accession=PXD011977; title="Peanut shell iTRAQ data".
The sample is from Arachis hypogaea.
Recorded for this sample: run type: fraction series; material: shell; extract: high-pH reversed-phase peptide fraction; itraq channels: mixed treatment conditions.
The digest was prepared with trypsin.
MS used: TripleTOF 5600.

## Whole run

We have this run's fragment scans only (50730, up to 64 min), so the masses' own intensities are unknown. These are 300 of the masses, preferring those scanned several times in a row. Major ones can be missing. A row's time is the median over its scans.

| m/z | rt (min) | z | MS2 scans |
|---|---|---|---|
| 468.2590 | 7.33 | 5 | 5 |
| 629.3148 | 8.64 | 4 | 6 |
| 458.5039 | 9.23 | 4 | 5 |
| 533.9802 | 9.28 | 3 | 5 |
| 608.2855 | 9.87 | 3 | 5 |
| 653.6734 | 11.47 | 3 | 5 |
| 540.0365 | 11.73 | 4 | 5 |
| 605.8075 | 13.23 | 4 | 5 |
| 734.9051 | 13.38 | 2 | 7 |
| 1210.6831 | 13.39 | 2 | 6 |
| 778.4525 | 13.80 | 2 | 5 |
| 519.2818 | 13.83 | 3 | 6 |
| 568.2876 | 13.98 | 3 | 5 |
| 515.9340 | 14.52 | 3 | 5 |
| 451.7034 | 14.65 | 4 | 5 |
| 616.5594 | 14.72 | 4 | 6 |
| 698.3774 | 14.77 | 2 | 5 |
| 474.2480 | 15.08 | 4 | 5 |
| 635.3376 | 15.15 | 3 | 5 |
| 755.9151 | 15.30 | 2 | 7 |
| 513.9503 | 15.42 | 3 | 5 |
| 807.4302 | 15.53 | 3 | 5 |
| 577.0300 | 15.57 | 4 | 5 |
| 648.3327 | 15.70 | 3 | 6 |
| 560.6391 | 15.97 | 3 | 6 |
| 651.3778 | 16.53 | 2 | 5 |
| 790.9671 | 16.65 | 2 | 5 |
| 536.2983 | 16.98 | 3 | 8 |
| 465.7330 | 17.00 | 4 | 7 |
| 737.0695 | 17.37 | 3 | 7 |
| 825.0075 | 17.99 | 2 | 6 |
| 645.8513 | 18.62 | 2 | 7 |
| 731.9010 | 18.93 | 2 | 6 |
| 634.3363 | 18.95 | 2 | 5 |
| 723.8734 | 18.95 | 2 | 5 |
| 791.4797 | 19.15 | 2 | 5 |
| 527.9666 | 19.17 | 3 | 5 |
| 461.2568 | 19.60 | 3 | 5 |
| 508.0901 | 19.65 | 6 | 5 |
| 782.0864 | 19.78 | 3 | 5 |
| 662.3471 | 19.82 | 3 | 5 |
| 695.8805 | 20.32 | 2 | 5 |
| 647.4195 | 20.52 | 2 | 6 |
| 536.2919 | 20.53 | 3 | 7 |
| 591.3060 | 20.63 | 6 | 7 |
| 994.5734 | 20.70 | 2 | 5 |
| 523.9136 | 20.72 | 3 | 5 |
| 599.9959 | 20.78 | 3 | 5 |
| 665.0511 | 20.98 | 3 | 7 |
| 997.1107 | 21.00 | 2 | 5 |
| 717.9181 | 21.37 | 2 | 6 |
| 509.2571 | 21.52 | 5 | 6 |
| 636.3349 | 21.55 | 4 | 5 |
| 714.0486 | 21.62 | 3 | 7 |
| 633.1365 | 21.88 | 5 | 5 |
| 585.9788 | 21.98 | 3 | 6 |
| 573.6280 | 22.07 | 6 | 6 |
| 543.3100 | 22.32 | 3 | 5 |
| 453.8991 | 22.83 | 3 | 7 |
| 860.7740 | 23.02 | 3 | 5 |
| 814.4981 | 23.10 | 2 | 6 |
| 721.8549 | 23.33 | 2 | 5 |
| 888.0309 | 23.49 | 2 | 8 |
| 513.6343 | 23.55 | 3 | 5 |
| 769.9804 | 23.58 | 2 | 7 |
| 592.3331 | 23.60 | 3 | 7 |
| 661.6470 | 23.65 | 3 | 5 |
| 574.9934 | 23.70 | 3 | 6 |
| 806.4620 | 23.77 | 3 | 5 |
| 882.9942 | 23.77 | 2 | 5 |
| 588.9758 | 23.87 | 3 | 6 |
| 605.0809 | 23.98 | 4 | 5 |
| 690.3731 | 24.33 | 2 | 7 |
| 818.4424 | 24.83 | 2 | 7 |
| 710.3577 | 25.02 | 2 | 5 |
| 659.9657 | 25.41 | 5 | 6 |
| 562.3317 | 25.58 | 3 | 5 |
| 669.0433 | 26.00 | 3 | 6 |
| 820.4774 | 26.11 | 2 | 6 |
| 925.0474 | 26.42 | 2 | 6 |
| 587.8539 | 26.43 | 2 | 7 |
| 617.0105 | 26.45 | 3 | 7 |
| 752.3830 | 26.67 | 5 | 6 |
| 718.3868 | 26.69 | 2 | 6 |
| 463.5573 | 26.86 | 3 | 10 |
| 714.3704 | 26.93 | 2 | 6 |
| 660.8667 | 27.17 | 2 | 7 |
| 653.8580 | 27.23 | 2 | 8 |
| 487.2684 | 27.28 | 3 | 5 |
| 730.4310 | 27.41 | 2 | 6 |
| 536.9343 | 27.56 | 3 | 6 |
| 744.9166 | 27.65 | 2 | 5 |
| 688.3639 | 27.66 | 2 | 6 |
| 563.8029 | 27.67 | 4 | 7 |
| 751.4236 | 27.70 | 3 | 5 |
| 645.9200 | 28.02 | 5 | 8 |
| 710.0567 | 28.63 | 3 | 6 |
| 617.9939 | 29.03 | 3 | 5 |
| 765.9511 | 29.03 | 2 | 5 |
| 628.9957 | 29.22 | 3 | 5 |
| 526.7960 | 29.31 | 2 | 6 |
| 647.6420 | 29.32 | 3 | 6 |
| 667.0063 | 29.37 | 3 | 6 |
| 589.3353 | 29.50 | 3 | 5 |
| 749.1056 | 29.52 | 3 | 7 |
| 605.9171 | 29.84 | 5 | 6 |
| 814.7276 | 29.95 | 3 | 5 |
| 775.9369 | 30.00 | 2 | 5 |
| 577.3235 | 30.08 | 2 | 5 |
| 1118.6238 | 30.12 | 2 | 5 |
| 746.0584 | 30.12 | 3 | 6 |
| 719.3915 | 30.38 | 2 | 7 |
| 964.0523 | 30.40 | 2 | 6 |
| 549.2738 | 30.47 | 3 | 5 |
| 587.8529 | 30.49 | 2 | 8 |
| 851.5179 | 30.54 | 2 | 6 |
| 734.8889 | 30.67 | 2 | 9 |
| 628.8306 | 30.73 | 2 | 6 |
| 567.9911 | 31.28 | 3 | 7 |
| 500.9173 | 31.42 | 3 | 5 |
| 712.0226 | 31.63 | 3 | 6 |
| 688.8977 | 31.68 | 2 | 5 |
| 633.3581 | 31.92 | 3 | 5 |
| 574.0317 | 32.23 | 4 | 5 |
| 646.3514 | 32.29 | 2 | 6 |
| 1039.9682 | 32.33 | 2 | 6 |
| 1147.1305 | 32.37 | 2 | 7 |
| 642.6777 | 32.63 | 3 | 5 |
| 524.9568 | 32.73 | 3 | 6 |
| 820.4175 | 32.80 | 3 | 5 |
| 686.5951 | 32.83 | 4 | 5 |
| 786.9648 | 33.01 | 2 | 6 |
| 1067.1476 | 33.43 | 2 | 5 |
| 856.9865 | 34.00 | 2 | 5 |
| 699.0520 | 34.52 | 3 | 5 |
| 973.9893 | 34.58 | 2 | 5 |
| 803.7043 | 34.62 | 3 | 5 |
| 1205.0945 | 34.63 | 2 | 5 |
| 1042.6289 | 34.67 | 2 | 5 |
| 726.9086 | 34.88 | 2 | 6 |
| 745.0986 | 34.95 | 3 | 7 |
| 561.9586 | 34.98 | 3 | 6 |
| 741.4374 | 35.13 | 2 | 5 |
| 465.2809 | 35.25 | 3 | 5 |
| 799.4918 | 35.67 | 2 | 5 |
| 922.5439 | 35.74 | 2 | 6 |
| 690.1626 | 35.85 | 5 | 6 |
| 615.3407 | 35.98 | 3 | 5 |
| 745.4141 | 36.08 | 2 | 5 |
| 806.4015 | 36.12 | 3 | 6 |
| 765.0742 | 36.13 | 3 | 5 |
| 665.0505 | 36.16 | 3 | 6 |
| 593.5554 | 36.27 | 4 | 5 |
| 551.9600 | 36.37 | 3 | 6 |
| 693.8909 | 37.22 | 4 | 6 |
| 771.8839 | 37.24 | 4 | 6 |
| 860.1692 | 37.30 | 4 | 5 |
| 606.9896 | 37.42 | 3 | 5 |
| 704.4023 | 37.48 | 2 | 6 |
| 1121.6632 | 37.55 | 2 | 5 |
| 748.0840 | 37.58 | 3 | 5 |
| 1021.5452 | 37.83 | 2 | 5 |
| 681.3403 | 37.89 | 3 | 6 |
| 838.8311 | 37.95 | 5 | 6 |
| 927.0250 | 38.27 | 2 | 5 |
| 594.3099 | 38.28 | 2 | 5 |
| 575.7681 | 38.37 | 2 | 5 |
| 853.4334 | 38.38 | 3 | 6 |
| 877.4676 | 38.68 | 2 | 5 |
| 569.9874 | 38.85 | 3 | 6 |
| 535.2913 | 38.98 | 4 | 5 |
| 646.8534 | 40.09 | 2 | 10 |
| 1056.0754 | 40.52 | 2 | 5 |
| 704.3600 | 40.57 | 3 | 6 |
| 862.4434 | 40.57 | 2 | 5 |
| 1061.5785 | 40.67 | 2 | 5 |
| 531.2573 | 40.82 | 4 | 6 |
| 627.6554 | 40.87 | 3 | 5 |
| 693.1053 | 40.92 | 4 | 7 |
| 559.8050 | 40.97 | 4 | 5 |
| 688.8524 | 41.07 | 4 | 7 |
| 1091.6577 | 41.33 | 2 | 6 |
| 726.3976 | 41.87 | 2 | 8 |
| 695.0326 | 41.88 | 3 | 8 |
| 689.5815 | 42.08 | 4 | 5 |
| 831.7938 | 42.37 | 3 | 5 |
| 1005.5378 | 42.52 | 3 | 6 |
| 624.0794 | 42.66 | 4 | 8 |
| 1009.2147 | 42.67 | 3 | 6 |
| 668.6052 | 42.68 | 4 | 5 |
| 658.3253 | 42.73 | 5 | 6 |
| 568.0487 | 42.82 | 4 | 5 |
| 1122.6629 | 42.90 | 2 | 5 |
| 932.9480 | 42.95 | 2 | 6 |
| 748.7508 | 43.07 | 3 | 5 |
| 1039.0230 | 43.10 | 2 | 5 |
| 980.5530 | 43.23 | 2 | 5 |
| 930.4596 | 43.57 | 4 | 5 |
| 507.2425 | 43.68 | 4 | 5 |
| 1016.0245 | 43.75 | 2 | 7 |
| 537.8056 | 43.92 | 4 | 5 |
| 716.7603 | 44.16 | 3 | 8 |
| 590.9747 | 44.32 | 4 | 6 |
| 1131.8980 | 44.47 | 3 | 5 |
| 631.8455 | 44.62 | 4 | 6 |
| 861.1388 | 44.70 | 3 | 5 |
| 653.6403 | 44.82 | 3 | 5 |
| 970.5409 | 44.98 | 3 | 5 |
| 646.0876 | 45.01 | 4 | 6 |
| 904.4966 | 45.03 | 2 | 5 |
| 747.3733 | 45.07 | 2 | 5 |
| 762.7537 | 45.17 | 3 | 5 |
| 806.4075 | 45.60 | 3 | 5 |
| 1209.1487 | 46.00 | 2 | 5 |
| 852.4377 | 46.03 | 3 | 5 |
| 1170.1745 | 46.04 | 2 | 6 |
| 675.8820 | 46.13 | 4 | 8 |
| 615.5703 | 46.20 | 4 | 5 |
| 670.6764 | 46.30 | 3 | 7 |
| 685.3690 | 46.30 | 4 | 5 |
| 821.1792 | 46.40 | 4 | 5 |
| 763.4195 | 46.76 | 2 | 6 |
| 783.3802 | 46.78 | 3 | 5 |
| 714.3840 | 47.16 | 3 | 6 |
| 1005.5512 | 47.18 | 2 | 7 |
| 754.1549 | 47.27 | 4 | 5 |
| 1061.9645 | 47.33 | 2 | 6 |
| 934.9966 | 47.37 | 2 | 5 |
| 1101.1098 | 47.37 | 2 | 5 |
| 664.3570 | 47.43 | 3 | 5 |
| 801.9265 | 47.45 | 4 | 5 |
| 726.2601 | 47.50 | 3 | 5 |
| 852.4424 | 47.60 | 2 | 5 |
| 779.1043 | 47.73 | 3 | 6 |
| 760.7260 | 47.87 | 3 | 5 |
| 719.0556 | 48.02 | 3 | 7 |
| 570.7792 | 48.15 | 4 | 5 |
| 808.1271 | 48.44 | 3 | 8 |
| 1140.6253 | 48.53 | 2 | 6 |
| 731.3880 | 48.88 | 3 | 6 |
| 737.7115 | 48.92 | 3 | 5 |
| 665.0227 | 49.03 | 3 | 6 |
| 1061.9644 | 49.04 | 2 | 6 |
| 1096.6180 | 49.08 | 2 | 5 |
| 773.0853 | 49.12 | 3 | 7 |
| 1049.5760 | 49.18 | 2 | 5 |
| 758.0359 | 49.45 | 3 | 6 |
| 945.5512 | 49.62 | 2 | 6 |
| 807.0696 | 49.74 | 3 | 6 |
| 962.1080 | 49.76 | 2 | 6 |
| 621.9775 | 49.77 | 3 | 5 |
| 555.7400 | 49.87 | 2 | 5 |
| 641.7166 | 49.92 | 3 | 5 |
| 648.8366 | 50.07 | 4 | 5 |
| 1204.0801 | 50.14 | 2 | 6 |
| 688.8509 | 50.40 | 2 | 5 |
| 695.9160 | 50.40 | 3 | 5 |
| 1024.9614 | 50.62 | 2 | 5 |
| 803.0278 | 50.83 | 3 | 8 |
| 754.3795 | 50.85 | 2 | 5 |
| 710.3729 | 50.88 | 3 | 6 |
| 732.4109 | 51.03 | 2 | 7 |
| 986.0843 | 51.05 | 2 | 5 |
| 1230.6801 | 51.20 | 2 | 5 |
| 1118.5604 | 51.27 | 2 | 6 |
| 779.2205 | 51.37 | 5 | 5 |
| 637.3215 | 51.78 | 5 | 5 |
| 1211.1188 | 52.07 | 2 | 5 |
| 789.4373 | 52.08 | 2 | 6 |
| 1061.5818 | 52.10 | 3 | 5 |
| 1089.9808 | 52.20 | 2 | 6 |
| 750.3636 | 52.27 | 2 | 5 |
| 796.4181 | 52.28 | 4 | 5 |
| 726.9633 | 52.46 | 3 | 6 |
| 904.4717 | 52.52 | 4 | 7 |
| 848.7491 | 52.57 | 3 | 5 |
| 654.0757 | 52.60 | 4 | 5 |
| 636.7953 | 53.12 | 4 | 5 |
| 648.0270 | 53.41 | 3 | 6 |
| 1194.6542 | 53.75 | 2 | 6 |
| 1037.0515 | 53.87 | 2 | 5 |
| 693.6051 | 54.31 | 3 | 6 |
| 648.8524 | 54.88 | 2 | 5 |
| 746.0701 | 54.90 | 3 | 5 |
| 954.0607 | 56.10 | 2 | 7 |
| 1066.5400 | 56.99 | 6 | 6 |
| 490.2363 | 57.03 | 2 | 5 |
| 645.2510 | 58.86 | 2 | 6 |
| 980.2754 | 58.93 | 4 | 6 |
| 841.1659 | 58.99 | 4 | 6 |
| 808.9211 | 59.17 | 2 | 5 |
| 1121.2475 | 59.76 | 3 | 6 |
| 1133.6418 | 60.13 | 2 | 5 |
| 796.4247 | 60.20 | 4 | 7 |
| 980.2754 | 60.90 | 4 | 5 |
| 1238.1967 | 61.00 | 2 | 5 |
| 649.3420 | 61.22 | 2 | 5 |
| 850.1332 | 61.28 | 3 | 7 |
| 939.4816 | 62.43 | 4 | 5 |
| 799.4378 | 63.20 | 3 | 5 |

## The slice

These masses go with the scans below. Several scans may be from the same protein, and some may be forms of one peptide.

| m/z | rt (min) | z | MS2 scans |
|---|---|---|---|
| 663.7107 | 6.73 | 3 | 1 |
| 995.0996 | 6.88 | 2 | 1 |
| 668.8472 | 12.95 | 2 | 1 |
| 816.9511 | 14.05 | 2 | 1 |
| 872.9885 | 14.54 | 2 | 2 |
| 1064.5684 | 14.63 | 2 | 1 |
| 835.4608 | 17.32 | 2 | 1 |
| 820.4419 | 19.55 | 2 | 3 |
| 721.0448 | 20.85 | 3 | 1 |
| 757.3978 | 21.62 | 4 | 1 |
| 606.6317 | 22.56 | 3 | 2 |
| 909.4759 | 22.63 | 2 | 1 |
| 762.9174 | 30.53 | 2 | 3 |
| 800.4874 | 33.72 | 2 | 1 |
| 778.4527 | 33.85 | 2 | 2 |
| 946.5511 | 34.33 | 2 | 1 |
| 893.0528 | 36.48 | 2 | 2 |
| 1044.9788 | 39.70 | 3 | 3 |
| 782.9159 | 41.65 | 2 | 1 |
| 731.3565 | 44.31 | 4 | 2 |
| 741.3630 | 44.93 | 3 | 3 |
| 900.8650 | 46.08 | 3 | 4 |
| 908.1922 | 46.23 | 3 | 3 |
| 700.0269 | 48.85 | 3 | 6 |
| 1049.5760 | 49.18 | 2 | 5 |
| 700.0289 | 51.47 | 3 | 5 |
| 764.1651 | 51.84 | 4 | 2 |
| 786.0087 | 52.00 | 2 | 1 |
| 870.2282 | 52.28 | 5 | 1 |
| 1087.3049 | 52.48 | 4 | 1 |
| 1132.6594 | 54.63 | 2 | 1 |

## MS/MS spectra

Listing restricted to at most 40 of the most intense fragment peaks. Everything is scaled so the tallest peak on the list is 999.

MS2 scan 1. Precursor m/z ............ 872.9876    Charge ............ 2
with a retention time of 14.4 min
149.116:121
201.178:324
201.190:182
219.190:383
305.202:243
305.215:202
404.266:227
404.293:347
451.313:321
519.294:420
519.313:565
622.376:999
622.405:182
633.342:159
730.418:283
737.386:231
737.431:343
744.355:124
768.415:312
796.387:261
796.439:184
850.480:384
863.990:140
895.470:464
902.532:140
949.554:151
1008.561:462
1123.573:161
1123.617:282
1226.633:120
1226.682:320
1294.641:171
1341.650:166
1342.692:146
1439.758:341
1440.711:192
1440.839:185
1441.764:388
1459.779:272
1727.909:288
Assignments: y1 at 451.31; b2 at 519.31; y3 at 622.38; b4 at 633.34; y5 at 850.48; precursor-H2O 2+ at 863.99; b6 at 895.47; y6 at 949.55; b7 at 1008.56; b8 at 1123.57; y9 at 1226.68; b10 at 1294.64
Likeliest peptide: [+304.2054]-VDGGYVLN[+0.9840]GNK[+304.2054] [almost certain, 99%]

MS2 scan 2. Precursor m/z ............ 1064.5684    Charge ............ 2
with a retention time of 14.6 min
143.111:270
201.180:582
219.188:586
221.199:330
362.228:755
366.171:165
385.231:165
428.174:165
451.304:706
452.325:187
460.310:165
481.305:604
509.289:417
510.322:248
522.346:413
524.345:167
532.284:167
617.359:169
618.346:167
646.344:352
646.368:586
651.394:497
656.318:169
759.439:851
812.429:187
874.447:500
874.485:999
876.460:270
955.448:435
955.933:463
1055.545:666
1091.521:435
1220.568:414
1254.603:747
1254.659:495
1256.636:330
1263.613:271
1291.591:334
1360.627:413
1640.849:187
Assignments: b1 at 362.23; a2 at 481.31; y2 at 522.35; b3 at 646.37; y3 at 651.39; b4 at 759.44; b5 at 874.49; precursor-H2O 2+ at 1055.55; b7 at 1091.52; b8 at 1220.57; y9 at 1254.60; b9 at 1291.59; b10-H2O at 1360.63
Likeliest peptide: [+304.2054]-GFHIDGC[+57.0215]EASVEAK[+304.2054] [almost certain, 99%]

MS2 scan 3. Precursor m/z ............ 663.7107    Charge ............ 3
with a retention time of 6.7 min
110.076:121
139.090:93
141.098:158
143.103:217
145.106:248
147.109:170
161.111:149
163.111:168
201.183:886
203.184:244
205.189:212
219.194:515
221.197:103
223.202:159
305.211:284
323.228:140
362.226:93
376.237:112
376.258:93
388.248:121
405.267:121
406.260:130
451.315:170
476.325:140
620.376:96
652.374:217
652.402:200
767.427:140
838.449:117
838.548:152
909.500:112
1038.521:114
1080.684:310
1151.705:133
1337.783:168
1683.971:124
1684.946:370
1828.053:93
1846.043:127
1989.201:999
Assignments: intact tag at 305.21; b1 at 406.26; y1 at 451.32; b3 2+ at 476.33; y4 at 652.40; y5 at 767.43; y6 at 838.45; b2 at 838.55; y7 at 909.50; y8 at 1038.52; b4 at 1080.68; b5 at 1151.71; b7 at 1337.78
Likeliest peptide: [+304.2054]-TK[+304.2054]LEAADGGSK[+304.2054] [almost certain, 99%]

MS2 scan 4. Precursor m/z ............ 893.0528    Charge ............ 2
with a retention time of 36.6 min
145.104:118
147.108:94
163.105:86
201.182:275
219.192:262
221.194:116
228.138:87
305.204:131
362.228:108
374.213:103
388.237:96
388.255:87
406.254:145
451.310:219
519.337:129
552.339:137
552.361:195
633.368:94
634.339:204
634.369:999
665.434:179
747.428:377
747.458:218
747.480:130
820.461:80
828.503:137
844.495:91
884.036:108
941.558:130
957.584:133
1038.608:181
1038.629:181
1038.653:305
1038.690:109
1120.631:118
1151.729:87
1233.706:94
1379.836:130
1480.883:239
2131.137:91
Assignments: b1 at 406.25; y1 at 451.31; b2 at 519.34; y2 at 552.36; b3 at 634.37; y3 at 665.43; b4 at 747.46; y4 at 828.50; b5 at 844.50; precursor-H2O 2+ at 884.04; b6 at 957.58; y6 at 1038.65; b7 at 1120.63; y7 at 1151.73; b8 at 1233.71; y9 at 1379.84
Likeliest peptide: [+304.2054]-TLDIPIYITK[+304.2054] [almost certain, 99%]

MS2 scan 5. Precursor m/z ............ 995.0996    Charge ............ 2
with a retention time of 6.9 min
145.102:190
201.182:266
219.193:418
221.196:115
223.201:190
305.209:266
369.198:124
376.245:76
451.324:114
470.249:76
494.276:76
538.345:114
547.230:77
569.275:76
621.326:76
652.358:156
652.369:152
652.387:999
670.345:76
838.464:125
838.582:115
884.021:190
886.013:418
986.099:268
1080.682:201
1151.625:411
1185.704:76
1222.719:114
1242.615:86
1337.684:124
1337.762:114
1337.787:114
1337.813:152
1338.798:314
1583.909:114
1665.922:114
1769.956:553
The same neutral mass as scan 3, in a different charge state and at about the same time. Shared peaks include scan 3's b4, b7, y1, y4 and y6.
Assignments: y1 at 451.32; y2 at 538.35; y4 at 652.39; y6 at 838.46; precursor-H2O 2+ at 986.10; b4 at 1080.68; y9 at 1151.63; b7 at 1337.79; y10 at 1583.91
Likeliest peptide: [+304.2054]-TK[+304.2054]LEAADGGSK[+304.2054] [almost certain, 99%]

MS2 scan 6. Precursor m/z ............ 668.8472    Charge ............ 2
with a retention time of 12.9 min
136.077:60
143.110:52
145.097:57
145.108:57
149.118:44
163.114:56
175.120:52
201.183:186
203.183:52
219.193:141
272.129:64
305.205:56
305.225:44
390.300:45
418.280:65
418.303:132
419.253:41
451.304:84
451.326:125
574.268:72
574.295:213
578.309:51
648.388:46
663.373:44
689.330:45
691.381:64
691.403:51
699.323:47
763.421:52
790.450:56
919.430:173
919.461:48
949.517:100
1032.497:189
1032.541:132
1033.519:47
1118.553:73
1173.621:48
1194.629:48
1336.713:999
Assignments: y1 at 175.12; a1 at 390.30; b1 at 418.30; y5 at 574.30; y6 at 689.33; b4 at 763.42; y8 at 919.43
Likeliest peptide: [+304.2054]-IMVDGEVNR [almost certain, 99%]

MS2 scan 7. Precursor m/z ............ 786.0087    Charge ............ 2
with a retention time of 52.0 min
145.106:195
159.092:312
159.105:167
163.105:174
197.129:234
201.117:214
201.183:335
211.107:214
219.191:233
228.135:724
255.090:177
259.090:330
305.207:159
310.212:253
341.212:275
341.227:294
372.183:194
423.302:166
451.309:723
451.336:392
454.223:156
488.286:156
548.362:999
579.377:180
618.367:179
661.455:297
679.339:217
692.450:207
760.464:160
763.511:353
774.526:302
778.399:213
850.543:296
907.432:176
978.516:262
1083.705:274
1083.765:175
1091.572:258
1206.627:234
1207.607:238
Assignments: b2-NH3 at 211.11; b2 at 228.14; internal-PVI at 310.21; b3 at 341.21; y1 at 451.31; b4 at 488.29; y2 at 548.36; y3 at 661.46; y4 at 774.53; y7 at 1083.77
Likeliest peptide: VQLFPVILLPK[+304.2054] [almost certain, 99%]

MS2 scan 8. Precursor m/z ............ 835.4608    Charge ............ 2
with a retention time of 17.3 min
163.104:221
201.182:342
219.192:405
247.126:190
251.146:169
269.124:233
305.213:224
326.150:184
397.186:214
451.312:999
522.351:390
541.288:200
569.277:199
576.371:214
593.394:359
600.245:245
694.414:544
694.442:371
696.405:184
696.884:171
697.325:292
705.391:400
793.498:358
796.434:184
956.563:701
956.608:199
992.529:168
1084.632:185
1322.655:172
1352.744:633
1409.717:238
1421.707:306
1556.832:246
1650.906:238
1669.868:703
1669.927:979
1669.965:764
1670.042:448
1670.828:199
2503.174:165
Assignments: internal-PGN at 269.12; intact tag at 305.21; y1 at 451.31; y2 at 522.35; b6-NH3 at 569.28; y3-NH3 at 576.37; y3 at 593.39; y4 at 694.44; y11-NH3 2+ at 696.88; b7-NH3 at 697.33; y11 2+ at 705.39; y5 at 793.50; y6 at 956.56; y7 at 1084.63; y10 at 1352.74; y12 at 1556.83; precursor at 1669.93
Likeliest peptide: IFGPGNQYVTAAK[+304.2054] [almost certain, 99%]

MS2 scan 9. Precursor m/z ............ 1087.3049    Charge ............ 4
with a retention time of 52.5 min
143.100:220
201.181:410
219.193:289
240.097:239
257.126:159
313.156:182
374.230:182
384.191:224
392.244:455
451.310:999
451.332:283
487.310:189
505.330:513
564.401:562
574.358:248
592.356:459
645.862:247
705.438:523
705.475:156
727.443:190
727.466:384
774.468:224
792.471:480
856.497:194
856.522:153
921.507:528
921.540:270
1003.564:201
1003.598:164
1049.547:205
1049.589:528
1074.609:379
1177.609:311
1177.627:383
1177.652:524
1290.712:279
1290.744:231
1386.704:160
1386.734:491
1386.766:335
Assignments: b1 at 392.24; y1 at 451.31; b2-H2O at 487.31; b2 at 505.33; y2 at 564.40; b3-H2O at 574.36; b3 at 592.36; b4 at 705.44; y3 at 727.47; b5-H2O at 774.47; b5 at 792.47; y4 at 856.50; b6 at 921.51; y5 at 1003.56; b7 at 1049.59; y6 at 1074.61; b8 at 1177.63; b9 at 1290.71; y9 at 1386.77
Likeliest peptide: [+304.2054]-SISLSEQQLVDC[+57.0215]AGAFNNYGC[+57.0215]NGGLPSQAFEYIK[+304.2054] [highly likely, 90%]

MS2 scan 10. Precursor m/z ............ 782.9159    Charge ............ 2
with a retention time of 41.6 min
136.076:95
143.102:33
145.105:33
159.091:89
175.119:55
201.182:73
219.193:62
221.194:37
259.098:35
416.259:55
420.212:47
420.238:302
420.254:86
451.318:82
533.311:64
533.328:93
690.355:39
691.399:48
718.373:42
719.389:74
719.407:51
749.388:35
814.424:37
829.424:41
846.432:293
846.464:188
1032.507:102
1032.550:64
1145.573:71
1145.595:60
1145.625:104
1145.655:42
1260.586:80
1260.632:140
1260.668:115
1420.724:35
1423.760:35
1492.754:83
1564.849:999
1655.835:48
Assignments: Imm-W at 159.09; y1 at 175.12; y3 at 416.26; b1 at 420.24; b2 at 533.33; a3 at 691.40; b3 at 719.41; y6 at 749.39; y7-NH3 at 829.42; y7 at 846.43; y8 at 1032.51; y9 at 1145.63; b8-NH3 at 1260.63
Likeliest peptide: [+304.2054]-DLWPFGEQLR [almost certain, 99%]

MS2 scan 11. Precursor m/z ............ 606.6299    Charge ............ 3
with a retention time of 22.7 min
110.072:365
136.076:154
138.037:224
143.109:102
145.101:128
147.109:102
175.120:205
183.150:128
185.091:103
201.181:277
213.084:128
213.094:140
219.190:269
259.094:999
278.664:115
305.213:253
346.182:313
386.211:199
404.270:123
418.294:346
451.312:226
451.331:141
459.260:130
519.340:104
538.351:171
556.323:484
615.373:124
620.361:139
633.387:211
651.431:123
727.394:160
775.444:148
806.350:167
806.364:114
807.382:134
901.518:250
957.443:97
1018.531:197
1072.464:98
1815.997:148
Assignments: y1 at 175.12; y5 2+ at 278.66; intact tag at 305.21; y3 at 346.18; b1 at 418.29; y4 at 459.26; b2 at 519.34; y5 at 556.32; b3-H2O at 615.37; b3 at 633.39; y7 at 727.39; y9 at 957.44; y10 at 1072.46
Likeliest peptide: [+304.2054]-LTNLDDDGNPLGNR [almost certain, 99%]

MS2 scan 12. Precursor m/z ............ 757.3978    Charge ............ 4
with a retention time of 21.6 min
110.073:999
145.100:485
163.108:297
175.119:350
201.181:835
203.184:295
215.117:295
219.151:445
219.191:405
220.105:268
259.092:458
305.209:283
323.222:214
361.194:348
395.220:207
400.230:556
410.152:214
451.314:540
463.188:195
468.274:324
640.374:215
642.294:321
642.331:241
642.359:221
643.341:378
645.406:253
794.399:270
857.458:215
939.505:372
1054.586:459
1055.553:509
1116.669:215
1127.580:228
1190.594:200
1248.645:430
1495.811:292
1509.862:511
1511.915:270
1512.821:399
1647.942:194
Assignments: Imm-H at 110.07; y1 at 175.12; y2 at 361.19; internal-HGMH at 463.19; b1 at 468.27; b7 at 1054.59; y6 at 1116.67; b9 at 1248.65; y11 at 1647.94
Likeliest peptide: [+304.2054]-YTAATLEHGMHPPISPK[+304.2054]PEWR [highly likely, 90%]

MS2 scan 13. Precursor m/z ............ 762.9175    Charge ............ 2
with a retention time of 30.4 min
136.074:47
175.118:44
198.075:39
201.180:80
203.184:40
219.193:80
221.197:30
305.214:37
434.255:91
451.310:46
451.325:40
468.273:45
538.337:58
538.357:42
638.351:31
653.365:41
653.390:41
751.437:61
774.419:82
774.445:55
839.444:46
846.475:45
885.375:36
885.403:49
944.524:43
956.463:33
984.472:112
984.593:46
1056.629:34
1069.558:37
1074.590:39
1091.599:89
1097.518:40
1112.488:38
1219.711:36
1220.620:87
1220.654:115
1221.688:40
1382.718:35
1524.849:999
Assignments: y1 at 175.12; intact tag at 305.21; b1 at 434.26; b3 at 638.35; b4 at 751.44; y6 at 774.42; y8 at 944.52; y9-NH3 at 1074.59; y9 at 1091.60; precursor at 1524.85
Likeliest peptide: [+304.2054]-EFGIPVQFQR [almost certain, 99%]

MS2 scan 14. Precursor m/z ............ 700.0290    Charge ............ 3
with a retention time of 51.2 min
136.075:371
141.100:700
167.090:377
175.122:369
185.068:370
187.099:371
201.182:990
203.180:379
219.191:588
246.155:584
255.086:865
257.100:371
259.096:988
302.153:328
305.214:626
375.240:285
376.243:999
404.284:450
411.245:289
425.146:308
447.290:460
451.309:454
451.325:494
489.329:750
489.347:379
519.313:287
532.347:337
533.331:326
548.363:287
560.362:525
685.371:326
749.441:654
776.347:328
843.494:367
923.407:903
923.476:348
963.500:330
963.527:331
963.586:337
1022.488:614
Assignments: Imm-Y at 136.08; y1 at 175.12; y2 at 246.16; b1 at 376.24; b2 at 489.33; b4 at 749.44; y7 at 776.35; y8 at 923.41; b6 at 963.53; y9 at 1022.49
Likeliest peptide: [+304.2054]-ALPYVDIVFGNETEAR [almost certain, 99%]

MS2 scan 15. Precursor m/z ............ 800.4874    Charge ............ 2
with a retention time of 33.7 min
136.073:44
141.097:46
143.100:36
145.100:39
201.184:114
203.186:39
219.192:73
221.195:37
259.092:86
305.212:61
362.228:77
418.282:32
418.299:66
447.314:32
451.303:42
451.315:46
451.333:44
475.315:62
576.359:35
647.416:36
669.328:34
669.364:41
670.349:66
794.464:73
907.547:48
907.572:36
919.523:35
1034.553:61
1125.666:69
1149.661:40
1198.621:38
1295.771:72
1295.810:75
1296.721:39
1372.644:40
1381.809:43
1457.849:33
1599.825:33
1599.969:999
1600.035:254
Assignments: intact tag at 305.21; b1 at 362.23; a2 at 447.31; y1 at 451.32; b2 at 475.32; b3 at 576.36; b5 at 794.46; b6 at 907.55; y7 at 1125.67; b8 at 1149.66; precursor at 1599.97
Likeliest peptide: [+304.2054]-GITAFIIEK[+304.2054] [highly likely, 90%]

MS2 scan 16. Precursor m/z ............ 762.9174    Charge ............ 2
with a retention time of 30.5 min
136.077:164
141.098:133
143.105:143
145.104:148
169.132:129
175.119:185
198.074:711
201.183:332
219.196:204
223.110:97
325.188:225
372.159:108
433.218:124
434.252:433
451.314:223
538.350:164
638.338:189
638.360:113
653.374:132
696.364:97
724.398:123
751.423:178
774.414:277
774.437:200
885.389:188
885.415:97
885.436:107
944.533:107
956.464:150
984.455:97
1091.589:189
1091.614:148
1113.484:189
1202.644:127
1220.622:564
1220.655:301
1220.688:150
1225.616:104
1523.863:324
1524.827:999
The same precursor as scan 13 and at about the same time. Recurring here: scan 13's b1, b3, b4, y1, y8 and y9.
Assignments: y1 at 175.12; y3-NH3 at 433.22; b1 at 434.25; b3 at 638.34; b4 at 751.42; y6 at 774.44; y8 at 944.53; y9 at 1091.59
Likeliest peptide: [+304.2054]-EFGIPVQFQR [almost certain, 99%]

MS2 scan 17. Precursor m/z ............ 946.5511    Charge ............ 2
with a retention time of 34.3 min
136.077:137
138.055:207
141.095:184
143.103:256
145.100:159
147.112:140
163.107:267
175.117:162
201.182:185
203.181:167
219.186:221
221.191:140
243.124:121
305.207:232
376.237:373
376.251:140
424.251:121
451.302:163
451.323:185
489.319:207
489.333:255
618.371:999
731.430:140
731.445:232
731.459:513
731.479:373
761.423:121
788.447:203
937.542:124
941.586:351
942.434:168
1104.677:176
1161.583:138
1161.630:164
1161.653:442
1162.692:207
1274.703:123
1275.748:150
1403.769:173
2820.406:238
Assignments: Imm-Y at 136.08; b1 at 376.25; y1 at 451.32; b2 at 489.33; b3 at 618.37; b4 at 731.46; y4 at 788.45; precursor-H2O 2+ at 937.54; b6 at 941.59; b7 at 1104.68; y7 at 1161.65; y9 at 1403.77
Likeliest peptide: [+304.2054]-ALELPLYSSYK[+304.2054] [almost certain, 99%]

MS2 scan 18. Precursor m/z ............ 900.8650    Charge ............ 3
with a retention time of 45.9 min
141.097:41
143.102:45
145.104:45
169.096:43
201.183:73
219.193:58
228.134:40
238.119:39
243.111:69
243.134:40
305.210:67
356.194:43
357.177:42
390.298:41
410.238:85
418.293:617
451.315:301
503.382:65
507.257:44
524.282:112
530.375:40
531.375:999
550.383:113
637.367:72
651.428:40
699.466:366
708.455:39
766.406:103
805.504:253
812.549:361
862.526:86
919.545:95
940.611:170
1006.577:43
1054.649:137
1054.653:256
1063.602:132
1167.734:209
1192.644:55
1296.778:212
Assignments: internal-PA at 169.10; internal-NI at 228.13; internal-IE at 243.13; intact tag at 305.21; internal-IQN at 356.19; internal-NIE at 357.18; a1 at 390.30; internal-PAIQ at 410.24; b1 at 418.29; y1 at 451.32; a2 at 503.38; internal-PAIQN at 524.28; b2 at 531.38; y2 at 550.38; internal-PAIQNI at 637.37; y3 at 651.43; b4 at 699.47; y4 at 708.46; y5 at 805.50; b5 at 812.55; y6 at 862.53; y7 at 919.55; b6 at 940.61; y8 at 1006.58; b7 at 1054.65; y9 at 1063.60; b8 at 1167.73; y10 at 1192.64; b9 at 1296.78
Likeliest peptide: [+304.2054]-LIPAIQNIEIVEGSGGPGTVK[+304.2054] [almost certain, 99%]

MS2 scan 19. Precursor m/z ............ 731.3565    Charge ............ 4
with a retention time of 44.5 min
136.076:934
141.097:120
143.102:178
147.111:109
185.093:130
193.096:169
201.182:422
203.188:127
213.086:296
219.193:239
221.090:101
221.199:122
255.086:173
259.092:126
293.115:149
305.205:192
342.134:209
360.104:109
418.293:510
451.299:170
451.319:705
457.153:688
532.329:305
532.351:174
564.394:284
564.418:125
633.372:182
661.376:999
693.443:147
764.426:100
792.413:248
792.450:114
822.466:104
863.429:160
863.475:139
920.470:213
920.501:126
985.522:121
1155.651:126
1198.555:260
Assignments: Imm-Y at 136.08; internal-GY-CO at 193.10; internal-DP at 213.09; internal-GY at 221.09; internal-EE at 259.09; b1 at 418.29; y1 at 451.32; internal-DPDE at 457.15; b2 at 532.33; y2 at 564.39; a3 at 633.37; b3 at 661.38; y3 at 693.44; a4 at 764.43; b4 at 792.41; y4 at 822.47; b5 at 863.48; b6 at 920.47; y5 at 985.52; y7 at 1155.65; b8 at 1198.56
Likeliest peptide: [+304.2054]-LNEMAGYDPDEDIGLYEEIK[+304.2054] [almost certain, 99%]

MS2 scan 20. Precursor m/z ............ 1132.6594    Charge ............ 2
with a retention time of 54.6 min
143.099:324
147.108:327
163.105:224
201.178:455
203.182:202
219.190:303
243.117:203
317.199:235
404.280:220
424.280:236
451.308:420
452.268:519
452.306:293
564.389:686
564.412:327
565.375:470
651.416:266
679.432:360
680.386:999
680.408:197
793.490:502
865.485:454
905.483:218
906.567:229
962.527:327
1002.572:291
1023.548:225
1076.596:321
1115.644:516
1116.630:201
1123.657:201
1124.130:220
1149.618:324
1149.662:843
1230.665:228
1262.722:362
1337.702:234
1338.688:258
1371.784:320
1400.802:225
Assignments: a1 at 424.28; y2 at 564.41; b2 at 565.38; y3 at 679.43; b3 at 680.39; b4 at 793.49; y5 at 865.49; b5 at 906.57; y6 at 1002.57; y7 at 1115.64; precursor-H2O 2+ at 1123.66; precursor-NH3 2+ at 1124.13; b7 at 1149.66; y8 at 1230.67; b8 at 1262.72
Likeliest peptide: [+304.2054]-FLDILQDLHGEDLK[+304.2054] [almost certain, 99%]

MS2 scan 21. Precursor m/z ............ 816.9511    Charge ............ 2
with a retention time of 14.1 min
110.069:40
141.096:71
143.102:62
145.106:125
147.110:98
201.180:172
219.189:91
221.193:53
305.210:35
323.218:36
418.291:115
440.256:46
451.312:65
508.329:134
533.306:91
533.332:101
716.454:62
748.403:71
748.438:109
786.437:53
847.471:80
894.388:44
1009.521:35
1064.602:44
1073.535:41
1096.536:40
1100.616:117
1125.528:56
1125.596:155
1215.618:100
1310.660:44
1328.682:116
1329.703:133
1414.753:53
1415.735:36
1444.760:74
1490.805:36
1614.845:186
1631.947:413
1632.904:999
Assignments: intact tag at 305.21; b1 at 418.29; y1 at 451.31; y2 at 508.33; b4 at 748.40; b5 at 847.47; y8 at 1215.62
Likeliest peptide: [+304.2054]-LDTNVYDGK[+304.2054] [highly likely, 90%]

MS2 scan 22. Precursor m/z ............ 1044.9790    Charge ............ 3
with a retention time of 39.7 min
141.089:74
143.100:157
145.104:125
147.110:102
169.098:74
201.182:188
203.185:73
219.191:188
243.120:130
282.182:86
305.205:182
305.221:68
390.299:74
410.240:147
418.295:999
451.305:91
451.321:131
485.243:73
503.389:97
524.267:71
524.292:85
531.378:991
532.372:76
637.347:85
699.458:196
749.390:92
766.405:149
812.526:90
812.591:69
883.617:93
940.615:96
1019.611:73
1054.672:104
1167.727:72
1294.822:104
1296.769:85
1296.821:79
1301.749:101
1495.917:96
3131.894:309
Relative to scan 18, this peptide measures about 432.34 Da heavier. The peaks in common include that scan's b1, b2, b4, b6, b7, b8, b9 and y1. Moved by the same mass: that scan's y9 to 1495.92 (y10 here).
Assignments: internal-PA at 169.10; internal-IPA at 282.18; a1 at 390.30; internal-PAIQ at 410.24; b1 at 418.30; y1 at 451.32; a2 at 503.39; b2 at 531.38; internal-VK[+304.2054] at 532.37; b4 at 699.46; y2 at 883.62; b6 at 940.62; b7 at 1054.67; b8 at 1167.73; y7 at 1294.82; b9 at 1296.77; y20 2+ at 1301.75; y10 at 1495.92
Likeliest peptide: [+304.2054]-LIPAIQNIEIVEGSGGPGTVK[+304.2054]K[+304.2054] [almost certain, 99%]

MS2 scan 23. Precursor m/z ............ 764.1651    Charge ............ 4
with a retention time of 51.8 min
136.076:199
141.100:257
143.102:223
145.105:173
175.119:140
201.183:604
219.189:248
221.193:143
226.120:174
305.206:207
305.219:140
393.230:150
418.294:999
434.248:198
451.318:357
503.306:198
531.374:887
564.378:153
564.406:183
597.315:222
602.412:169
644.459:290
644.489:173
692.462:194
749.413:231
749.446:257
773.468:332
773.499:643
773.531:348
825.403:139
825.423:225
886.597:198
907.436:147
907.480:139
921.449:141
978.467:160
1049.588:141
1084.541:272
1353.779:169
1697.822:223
Assignments: y1 at 175.12; b1 at 418.29; b2 at 531.37; b3 at 644.46; y7 at 749.41; b4 at 773.50; b5 at 886.60; y18 2+ at 1084.54; y10 at 1353.78
Likeliest peptide: [+304.2054]-IILELPAGMLDDDK[+304.2054]GDFVGTAVR [highly likely, 90%]

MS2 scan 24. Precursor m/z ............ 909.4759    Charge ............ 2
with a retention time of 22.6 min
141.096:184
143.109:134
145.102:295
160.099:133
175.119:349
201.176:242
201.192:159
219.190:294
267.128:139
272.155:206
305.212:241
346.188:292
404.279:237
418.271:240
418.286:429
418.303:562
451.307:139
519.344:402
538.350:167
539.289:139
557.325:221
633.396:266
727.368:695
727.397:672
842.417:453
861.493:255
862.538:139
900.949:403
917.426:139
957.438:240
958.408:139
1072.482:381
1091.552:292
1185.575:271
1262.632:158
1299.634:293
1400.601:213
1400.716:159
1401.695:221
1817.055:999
The same neutral mass as scan 11, in a different charge state and at about the same time. Recurring here: that scan's b1, b2, b3, y1, y3, y7, y9 and y10.
Assignments: y1 at 175.12; y3 at 346.19; b1 at 418.30; b2 at 519.34; y5-NH3 at 539.29; b3 at 633.40; y7 at 727.40; y8 at 842.42; b5 at 861.49; precursor-NH3 2+ at 900.95; y9 at 957.44; y10 at 1072.48; b7 at 1091.55; y11 at 1185.58; b9 at 1262.63
Likeliest peptide: [+304.2054]-LTNLDDDGNPLGNR [almost certain, 99%]

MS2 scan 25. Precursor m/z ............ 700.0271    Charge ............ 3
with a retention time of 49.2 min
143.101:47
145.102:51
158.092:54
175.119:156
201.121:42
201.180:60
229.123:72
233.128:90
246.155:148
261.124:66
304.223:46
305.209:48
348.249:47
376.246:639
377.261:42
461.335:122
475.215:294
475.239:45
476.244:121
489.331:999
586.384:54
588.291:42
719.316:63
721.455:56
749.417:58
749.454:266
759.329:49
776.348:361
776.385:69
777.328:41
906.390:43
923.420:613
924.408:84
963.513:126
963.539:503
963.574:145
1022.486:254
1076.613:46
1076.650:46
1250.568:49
The same precursor as scan 14, but 2 min earlier. The peaks in common include scan 14's b2, b4, b6, y1, y2, y7, y8 and y9.
Assignments: y1-NH3 at 158.09; y1 at 175.12; internal-PY-CO at 233.13; y2 at 246.16; internal-PY at 261.12; intact tag at 305.21; a1 at 348.25; b1 at 376.25; a2 at 461.34; internal-PYVD at 475.22; y4 at 476.24; b2 at 489.33; b3 at 586.38; a4 at 721.46; b4 at 749.45; y7-NH3 at 759.33; y7 at 776.35; y8-NH3 at 906.39; y8 at 923.42; b6 at 963.54; y9 at 1022.49; b7 at 1076.61
Likeliest peptide: [+304.2054]-ALPYVDIVFGNETEAR [almost certain, 99%]

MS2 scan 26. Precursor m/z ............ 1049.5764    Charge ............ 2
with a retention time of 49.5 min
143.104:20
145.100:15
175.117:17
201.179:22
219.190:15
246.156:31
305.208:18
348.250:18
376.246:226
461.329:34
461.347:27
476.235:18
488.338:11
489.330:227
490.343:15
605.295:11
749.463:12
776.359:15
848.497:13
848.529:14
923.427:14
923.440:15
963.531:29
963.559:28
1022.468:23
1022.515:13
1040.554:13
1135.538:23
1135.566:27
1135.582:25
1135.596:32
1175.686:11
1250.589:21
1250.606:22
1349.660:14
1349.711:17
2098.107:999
Same neutral mass as scan 14, at another charge, but 2 min earlier. Recurring here: scan 14's b1, b2, y1, y2, y7 and y8.
Assignments: y1 at 175.12; y2 at 246.16; a1 at 348.25; b1 at 376.25; a2 at 461.35; b2 at 489.33; y5 at 605.30; b4 at 749.46; y7 at 776.36; b5 at 848.53; y8 at 923.43; b6 at 963.56; precursor-H2O 2+ at 1040.55; y10 at 1135.57; b8 at 1175.69; y11 at 1250.61; y12 at 1349.66; precursor at 2098.11
Likeliest peptide: [+304.2054]-ALPYVDIVFGNETEAR [almost certain, 99%]

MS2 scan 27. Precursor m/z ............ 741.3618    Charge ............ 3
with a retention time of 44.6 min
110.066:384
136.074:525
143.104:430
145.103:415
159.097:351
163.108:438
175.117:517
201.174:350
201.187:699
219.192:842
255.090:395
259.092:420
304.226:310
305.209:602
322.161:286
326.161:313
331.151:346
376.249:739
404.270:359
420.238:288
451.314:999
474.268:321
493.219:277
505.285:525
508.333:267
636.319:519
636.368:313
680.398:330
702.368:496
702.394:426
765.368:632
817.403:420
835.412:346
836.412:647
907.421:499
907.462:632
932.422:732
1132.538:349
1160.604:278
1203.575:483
Assignments: y1 at 175.12; intact tag at 305.21; b1 at 376.25; y4 at 474.27; b2 at 505.29; y6 at 702.37; b4 at 765.37; y7 at 817.40; b5 at 836.41; b6 at 907.46; b9-H2O at 1160.60
Likeliest peptide: [+304.2054]-AEMEAALASLNDVELEGR [almost certain, 99%]

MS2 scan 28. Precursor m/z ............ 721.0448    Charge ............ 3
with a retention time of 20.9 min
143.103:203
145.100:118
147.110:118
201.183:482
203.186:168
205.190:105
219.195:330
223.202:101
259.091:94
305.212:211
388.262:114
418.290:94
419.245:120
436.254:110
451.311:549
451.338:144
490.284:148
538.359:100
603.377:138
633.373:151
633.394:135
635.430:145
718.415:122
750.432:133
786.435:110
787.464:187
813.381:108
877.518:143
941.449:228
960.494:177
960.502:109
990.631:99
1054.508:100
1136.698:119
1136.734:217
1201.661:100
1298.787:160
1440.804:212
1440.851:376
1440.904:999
Assignments: intact tag at 305.21; y1 at 451.31; y3 at 635.43; b4 at 813.38; b5 at 941.45
Likeliest peptide: [+304.2054]-SEYEQLASENAALK[+304.2054] [highly likely, 90%]

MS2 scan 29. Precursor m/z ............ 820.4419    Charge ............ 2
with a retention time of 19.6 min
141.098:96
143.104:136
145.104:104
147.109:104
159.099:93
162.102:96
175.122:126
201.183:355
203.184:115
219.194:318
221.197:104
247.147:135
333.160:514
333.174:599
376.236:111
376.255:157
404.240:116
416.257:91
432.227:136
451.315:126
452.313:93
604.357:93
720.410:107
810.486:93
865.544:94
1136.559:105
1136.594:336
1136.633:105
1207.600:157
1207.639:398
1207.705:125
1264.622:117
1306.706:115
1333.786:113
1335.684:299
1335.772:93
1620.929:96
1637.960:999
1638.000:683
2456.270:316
Assignments: y1 at 175.12; b1 at 376.26; y3 at 416.26; b9-NH3 at 1207.60; y10 at 1207.64; y11 at 1264.62
Likeliest peptide: [+304.2054]-AGC[+57.0215]YAANVIIQR [highly likely, 90%]

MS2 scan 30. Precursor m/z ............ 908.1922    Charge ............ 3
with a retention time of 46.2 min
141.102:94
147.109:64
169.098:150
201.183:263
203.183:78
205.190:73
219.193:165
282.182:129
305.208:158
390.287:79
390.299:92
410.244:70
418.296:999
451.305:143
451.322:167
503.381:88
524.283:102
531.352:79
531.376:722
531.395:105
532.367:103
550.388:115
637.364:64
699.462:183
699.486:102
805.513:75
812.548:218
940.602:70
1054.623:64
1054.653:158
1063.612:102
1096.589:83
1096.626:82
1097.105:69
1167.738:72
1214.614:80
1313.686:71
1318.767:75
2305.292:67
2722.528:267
Relative to scan 18, this peptide measures about 21.98 Da heavier. Shared peaks include scan 18's b5, b6, b7, b8, y1, y2, y5 and y9. Moved by the same mass: scan 18's y10 to 1214.61.
Assignments: internal-PA-CO at 141.10; internal-PA at 169.10; internal-IPA at 282.18; a1 at 390.30; b1 at 418.30; y1 at 451.32; a2 at 503.38; internal-PAIQN at 524.28; b2 at 531.38; y2 at 550.39; internal-PAIQNI at 637.36; b4 at 699.46; y5 at 805.51; b5 at 812.55; b6 at 940.60; b7 at 1054.65; y9 at 1063.61; y19 2+ at 1096.59; b8 at 1167.74; y10 at 1214.61; y11 at 1313.69; y20 at 2305.29
Likeliest peptide: [+304.2054]-LIPAIQNIEIVEGSGGPGTVK[+304.2054] with a sodium ion in place of a proton (+21.982 Da); the site is not settled [highly likely, 90%]

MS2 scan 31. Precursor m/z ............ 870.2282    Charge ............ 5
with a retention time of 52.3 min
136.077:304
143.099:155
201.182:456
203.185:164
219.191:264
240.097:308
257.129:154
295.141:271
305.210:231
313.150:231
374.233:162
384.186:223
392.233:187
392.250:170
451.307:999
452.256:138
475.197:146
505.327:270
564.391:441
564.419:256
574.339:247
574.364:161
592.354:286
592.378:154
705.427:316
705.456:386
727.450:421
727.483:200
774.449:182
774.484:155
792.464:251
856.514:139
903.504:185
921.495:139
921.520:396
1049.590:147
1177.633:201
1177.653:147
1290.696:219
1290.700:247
Assignments: Imm-Y at 136.08; internal-PSQ-H2O at 295.14; intact tag at 305.21; internal-PSQ at 313.15; internal-PSQA at 384.19; b1 at 392.25; b2 at 505.33; b3 at 592.35; b4 at 705.46; b5 at 792.46; y4 at 856.51; b6-H2O at 903.50; b6 at 921.52; b7 at 1049.59; b8 at 1177.63; b9 at 1290.70
Likeliest peptide: [+304.2054]-SISLSEQQLVDC[+57.0215]AGAFNNYGC[+57.0215]N[+0.9840]GGLPSQAFEYIK[+304.2054] [about even, 40%]; else [+304.2054]-SISLSEQQLVDC[+57.0215]AGAFNNYGC[+57.0215]NGGLPSQAFEYIK[+304.2054] as its M+1 isotope [less likely, 20%]; else [+304.2054]-SISLSEQQLVDC[+57.0215]AGAFNNYGC[+57.0215]NGGLPSQ[+0.9840]AFEYIK[+304.2054] [less likely, 10%]; else [+304.2054]-SISLSEQQLVDC[+57.0215]AGAFN[+0.9840]NYGC[+57.0215]NGGLPSQAFEYIK[+304.2054] [less likely, 10%]

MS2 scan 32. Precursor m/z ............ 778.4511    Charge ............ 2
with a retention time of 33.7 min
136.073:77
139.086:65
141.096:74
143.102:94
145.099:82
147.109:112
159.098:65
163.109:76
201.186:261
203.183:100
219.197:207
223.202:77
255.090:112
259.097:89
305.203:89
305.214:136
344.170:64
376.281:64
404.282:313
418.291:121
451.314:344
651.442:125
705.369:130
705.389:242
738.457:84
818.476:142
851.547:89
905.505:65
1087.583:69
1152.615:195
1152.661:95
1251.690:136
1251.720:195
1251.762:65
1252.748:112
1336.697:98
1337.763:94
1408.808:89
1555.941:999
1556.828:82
Assignments: intact tag at 305.21; a1 at 376.28; b1 at 404.28; y1 at 451.31; y3 at 651.44; b3 at 705.39; y4 at 738.46; b4 at 818.48; y5 at 851.55; b5 at 905.51; y7 at 1152.66; precursor at 1555.94
Likeliest peptide: [+304.2054]-VWDISSLK[+304.2054] [almost certain, 99%]

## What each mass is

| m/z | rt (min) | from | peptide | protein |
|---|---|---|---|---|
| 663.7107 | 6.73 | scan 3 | [+304.2054]-TK[+304.2054]LEAADGGSK[+304.2054] | Bet v I/Major latex protein domain-containing protein (A0A444ZFF7) |
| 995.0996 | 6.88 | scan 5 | [+304.2054]-TK[+304.2054]LEAADGGSK[+304.2054] | Bet v I/Major latex protein domain-containing protein (A0A444ZFF7) |
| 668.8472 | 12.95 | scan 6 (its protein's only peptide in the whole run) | [+304.2054]-IMVDGEVNR | HMA domain-containing protein (A0A445E352) (rests on one peptide) |
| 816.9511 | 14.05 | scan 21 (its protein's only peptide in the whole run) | [+304.2054]-LDTNVYDGK[+304.2054] | dihydropyrimidinase (A0A445A9E1) (rests on one peptide) |
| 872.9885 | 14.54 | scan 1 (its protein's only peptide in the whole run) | [+304.2054]-VDGGYVLN[+0.9840]GNK[+304.2054] | Isovaleryl-CoA dehydrogenase, mitochondrial (A0A445A9V4) (rests on one peptide) |
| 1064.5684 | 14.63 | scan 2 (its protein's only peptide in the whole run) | [+304.2054]-GFHIDGC[+57.0215]EASVEAK[+304.2054] | Xyloglucan endotransglucosylase/hydrolase (A0A444YRT1) (rests on one peptide) |
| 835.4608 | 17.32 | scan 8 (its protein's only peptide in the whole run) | IFGPGNQYVTAAK[+304.2054] | Histidinol dehydrogenase, chloroplastic (A0A444WPM8) (rests on one peptide) |
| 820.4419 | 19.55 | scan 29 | [+304.2054]-AGC[+57.0215]YAANVIIQR | Adenosine kinase (A0A445E7D6) |
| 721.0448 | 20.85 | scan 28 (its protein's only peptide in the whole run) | [+304.2054]-SEYEQLASENAALK[+304.2054] | BZIP domain-containing protein (A0A444WVI3) (rests on one peptide) |
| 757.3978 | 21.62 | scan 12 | [+304.2054]-YTAATLEHGMHPPISPK[+304.2054]PEWR | phosphoenolpyruvate carboxylase (A0A445DYI0) |
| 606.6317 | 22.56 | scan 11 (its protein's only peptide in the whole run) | [+304.2054]-LTNLDDDGNPLGNR | Legume lectin domain-containing protein (A0A444XSR3) (rests on one peptide) |
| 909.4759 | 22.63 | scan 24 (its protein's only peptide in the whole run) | [+304.2054]-LTNLDDDGNPLGNR | Legume lectin domain-containing protein (A0A444XSR3) (rests on one peptide) |
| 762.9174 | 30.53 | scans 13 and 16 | [+304.2054]-EFGIPVQFQR | ubiquitinyl hydrolase 1 (A0A445C4I0) |
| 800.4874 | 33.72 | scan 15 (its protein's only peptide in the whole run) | [+304.2054]-GITAFIIEK[+304.2054] | Isovaleryl-CoA dehydrogenase, mitochondrial (A0A445A9V4) (rests on one peptide) |
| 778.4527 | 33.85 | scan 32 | [+304.2054]-VWDISSLK[+304.2054] | Coatomer subunit alpha (A0A445BGN3) |
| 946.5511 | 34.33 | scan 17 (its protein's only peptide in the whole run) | [+304.2054]-ALELPLYSSYK[+304.2054] | riboflavin kinase (A0A445DRG8) (rests on one peptide) |
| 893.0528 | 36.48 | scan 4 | [+304.2054]-TLDIPIYITK[+304.2054] | Coatomer subunit alpha (A0A445BGN3) |
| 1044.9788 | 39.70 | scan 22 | [+304.2054]-LIPAIQNIEIVEGSGGPGTVK[+304.2054]K[+304.2054] | Bet v I/Major latex protein domain-containing protein (A0A444ZFF7) |
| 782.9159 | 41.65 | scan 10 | [+304.2054]-DLWPFGEQLR | a variant or close relative of phosphoenolpyruvate carboxylase (A0A445DYI0) |
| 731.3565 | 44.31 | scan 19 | [+304.2054]-LNEMAGYDPDEDIGLYEEIK[+304.2054] | ubiquitinyl hydrolase 1 (A0A445C4I0) |
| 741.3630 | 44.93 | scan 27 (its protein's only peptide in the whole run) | [+304.2054]-AEMEAALASLNDVELEGR | 29 kDa ribonucleoprotein A (A0A444XCU1) (rests on one peptide) |
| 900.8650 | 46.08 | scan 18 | [+304.2054]-LIPAIQNIEIVEGSGGPGTVK[+304.2054] | Bet v I/Major latex protein domain-containing protein (A0A444ZFF7) |
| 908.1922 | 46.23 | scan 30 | [+304.2054]-LIPAIQNIEIVEGSGGPGTVK[+304.2054] + a sodium ion in place of a proton (+21.982 Da) (site open) | Bet v I/Major latex protein domain-containing protein (A0A444ZFF7) |
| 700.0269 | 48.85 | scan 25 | [+304.2054]-ALPYVDIVFGNETEAR | Adenosine kinase (A0A445E7D6) |
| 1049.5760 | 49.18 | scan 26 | [+304.2054]-ALPYVDIVFGNETEAR | Adenosine kinase (A0A445E7D6) |
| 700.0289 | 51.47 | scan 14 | [+304.2054]-ALPYVDIVFGNETEAR | Adenosine kinase (A0A445E7D6) |
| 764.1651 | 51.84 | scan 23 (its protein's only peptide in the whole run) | [+304.2054]-IILELPAGMLDDDK[+304.2054]GDFVGTAVR | Nudix hydrolase domain-containing protein (A0A445ER95) (rests on one peptide) |
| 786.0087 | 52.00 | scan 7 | VQLFPVILLPK[+304.2054] | Adenosine kinase (A0A445E7D6) |
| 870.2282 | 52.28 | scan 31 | [+304.2054]-SISLSEQQLVDC[+57.0215]AGAFNNYGC[+57.0215]N[+0.9840]GGLPSQAFEYIK[+304.2054] (only a guess) | Thiol protease aleurain-like (A0A445DW87), if the peptide is right |
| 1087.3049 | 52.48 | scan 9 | [+304.2054]-SISLSEQQLVDC[+57.0215]AGAFNNYGC[+57.0215]NGGLPSQAFEYIK[+304.2054] | Thiol protease aleurain-like (A0A445DW87) |
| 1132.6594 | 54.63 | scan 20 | [+304.2054]-FLDILQDLHGEDLK[+304.2054] | phosphoenolpyruvate carboxylase (A0A445DYI0) |

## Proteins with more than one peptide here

- Scans 1 and 15: 2 peptides of Isovaleryl-CoA dehydrogenase, mitochondrial (Ahy_B03g068491, A0A445A9V4). These scans cover residues 177-187 and 213-221 of its 414 residues.
- Scans 3, 5, 18, 22 and 30: 3 peptides of Bet v I/Major latex protein domain-containing protein (Ahy_B04g070188, A0A444ZFF7). These scans cover residues 34-55 and 102-112 of its 153 residues.
- Scans 4 and 32: 2 peptides of Coatomer subunit alpha (Ahy_A09g042704, A0A445BGN3). These scans cover residues 161-168 and 564-573 of its 1217 residues.
- Scans 7, 14, 25, 26 and 29: 3 peptides of Adenosine kinase (Ahy_A02g005504, A0A445E7D6). These scans cover residues 212-227, 277-287 and 320-331 of its 343 residues.
- Scans 10, 12 and 20: 3 peptides of phosphoenolpyruvate carboxylase (Ahy_A03g014768, A0A445DYI0) or of its close relatives.
- Scans 13, 16 and 19: 2 peptides of ubiquitinyl hydrolase 1 (Ahy_A07g031608, A0A445C4I0). These scans cover residues 616-625 and 727-746 of its 1173 residues.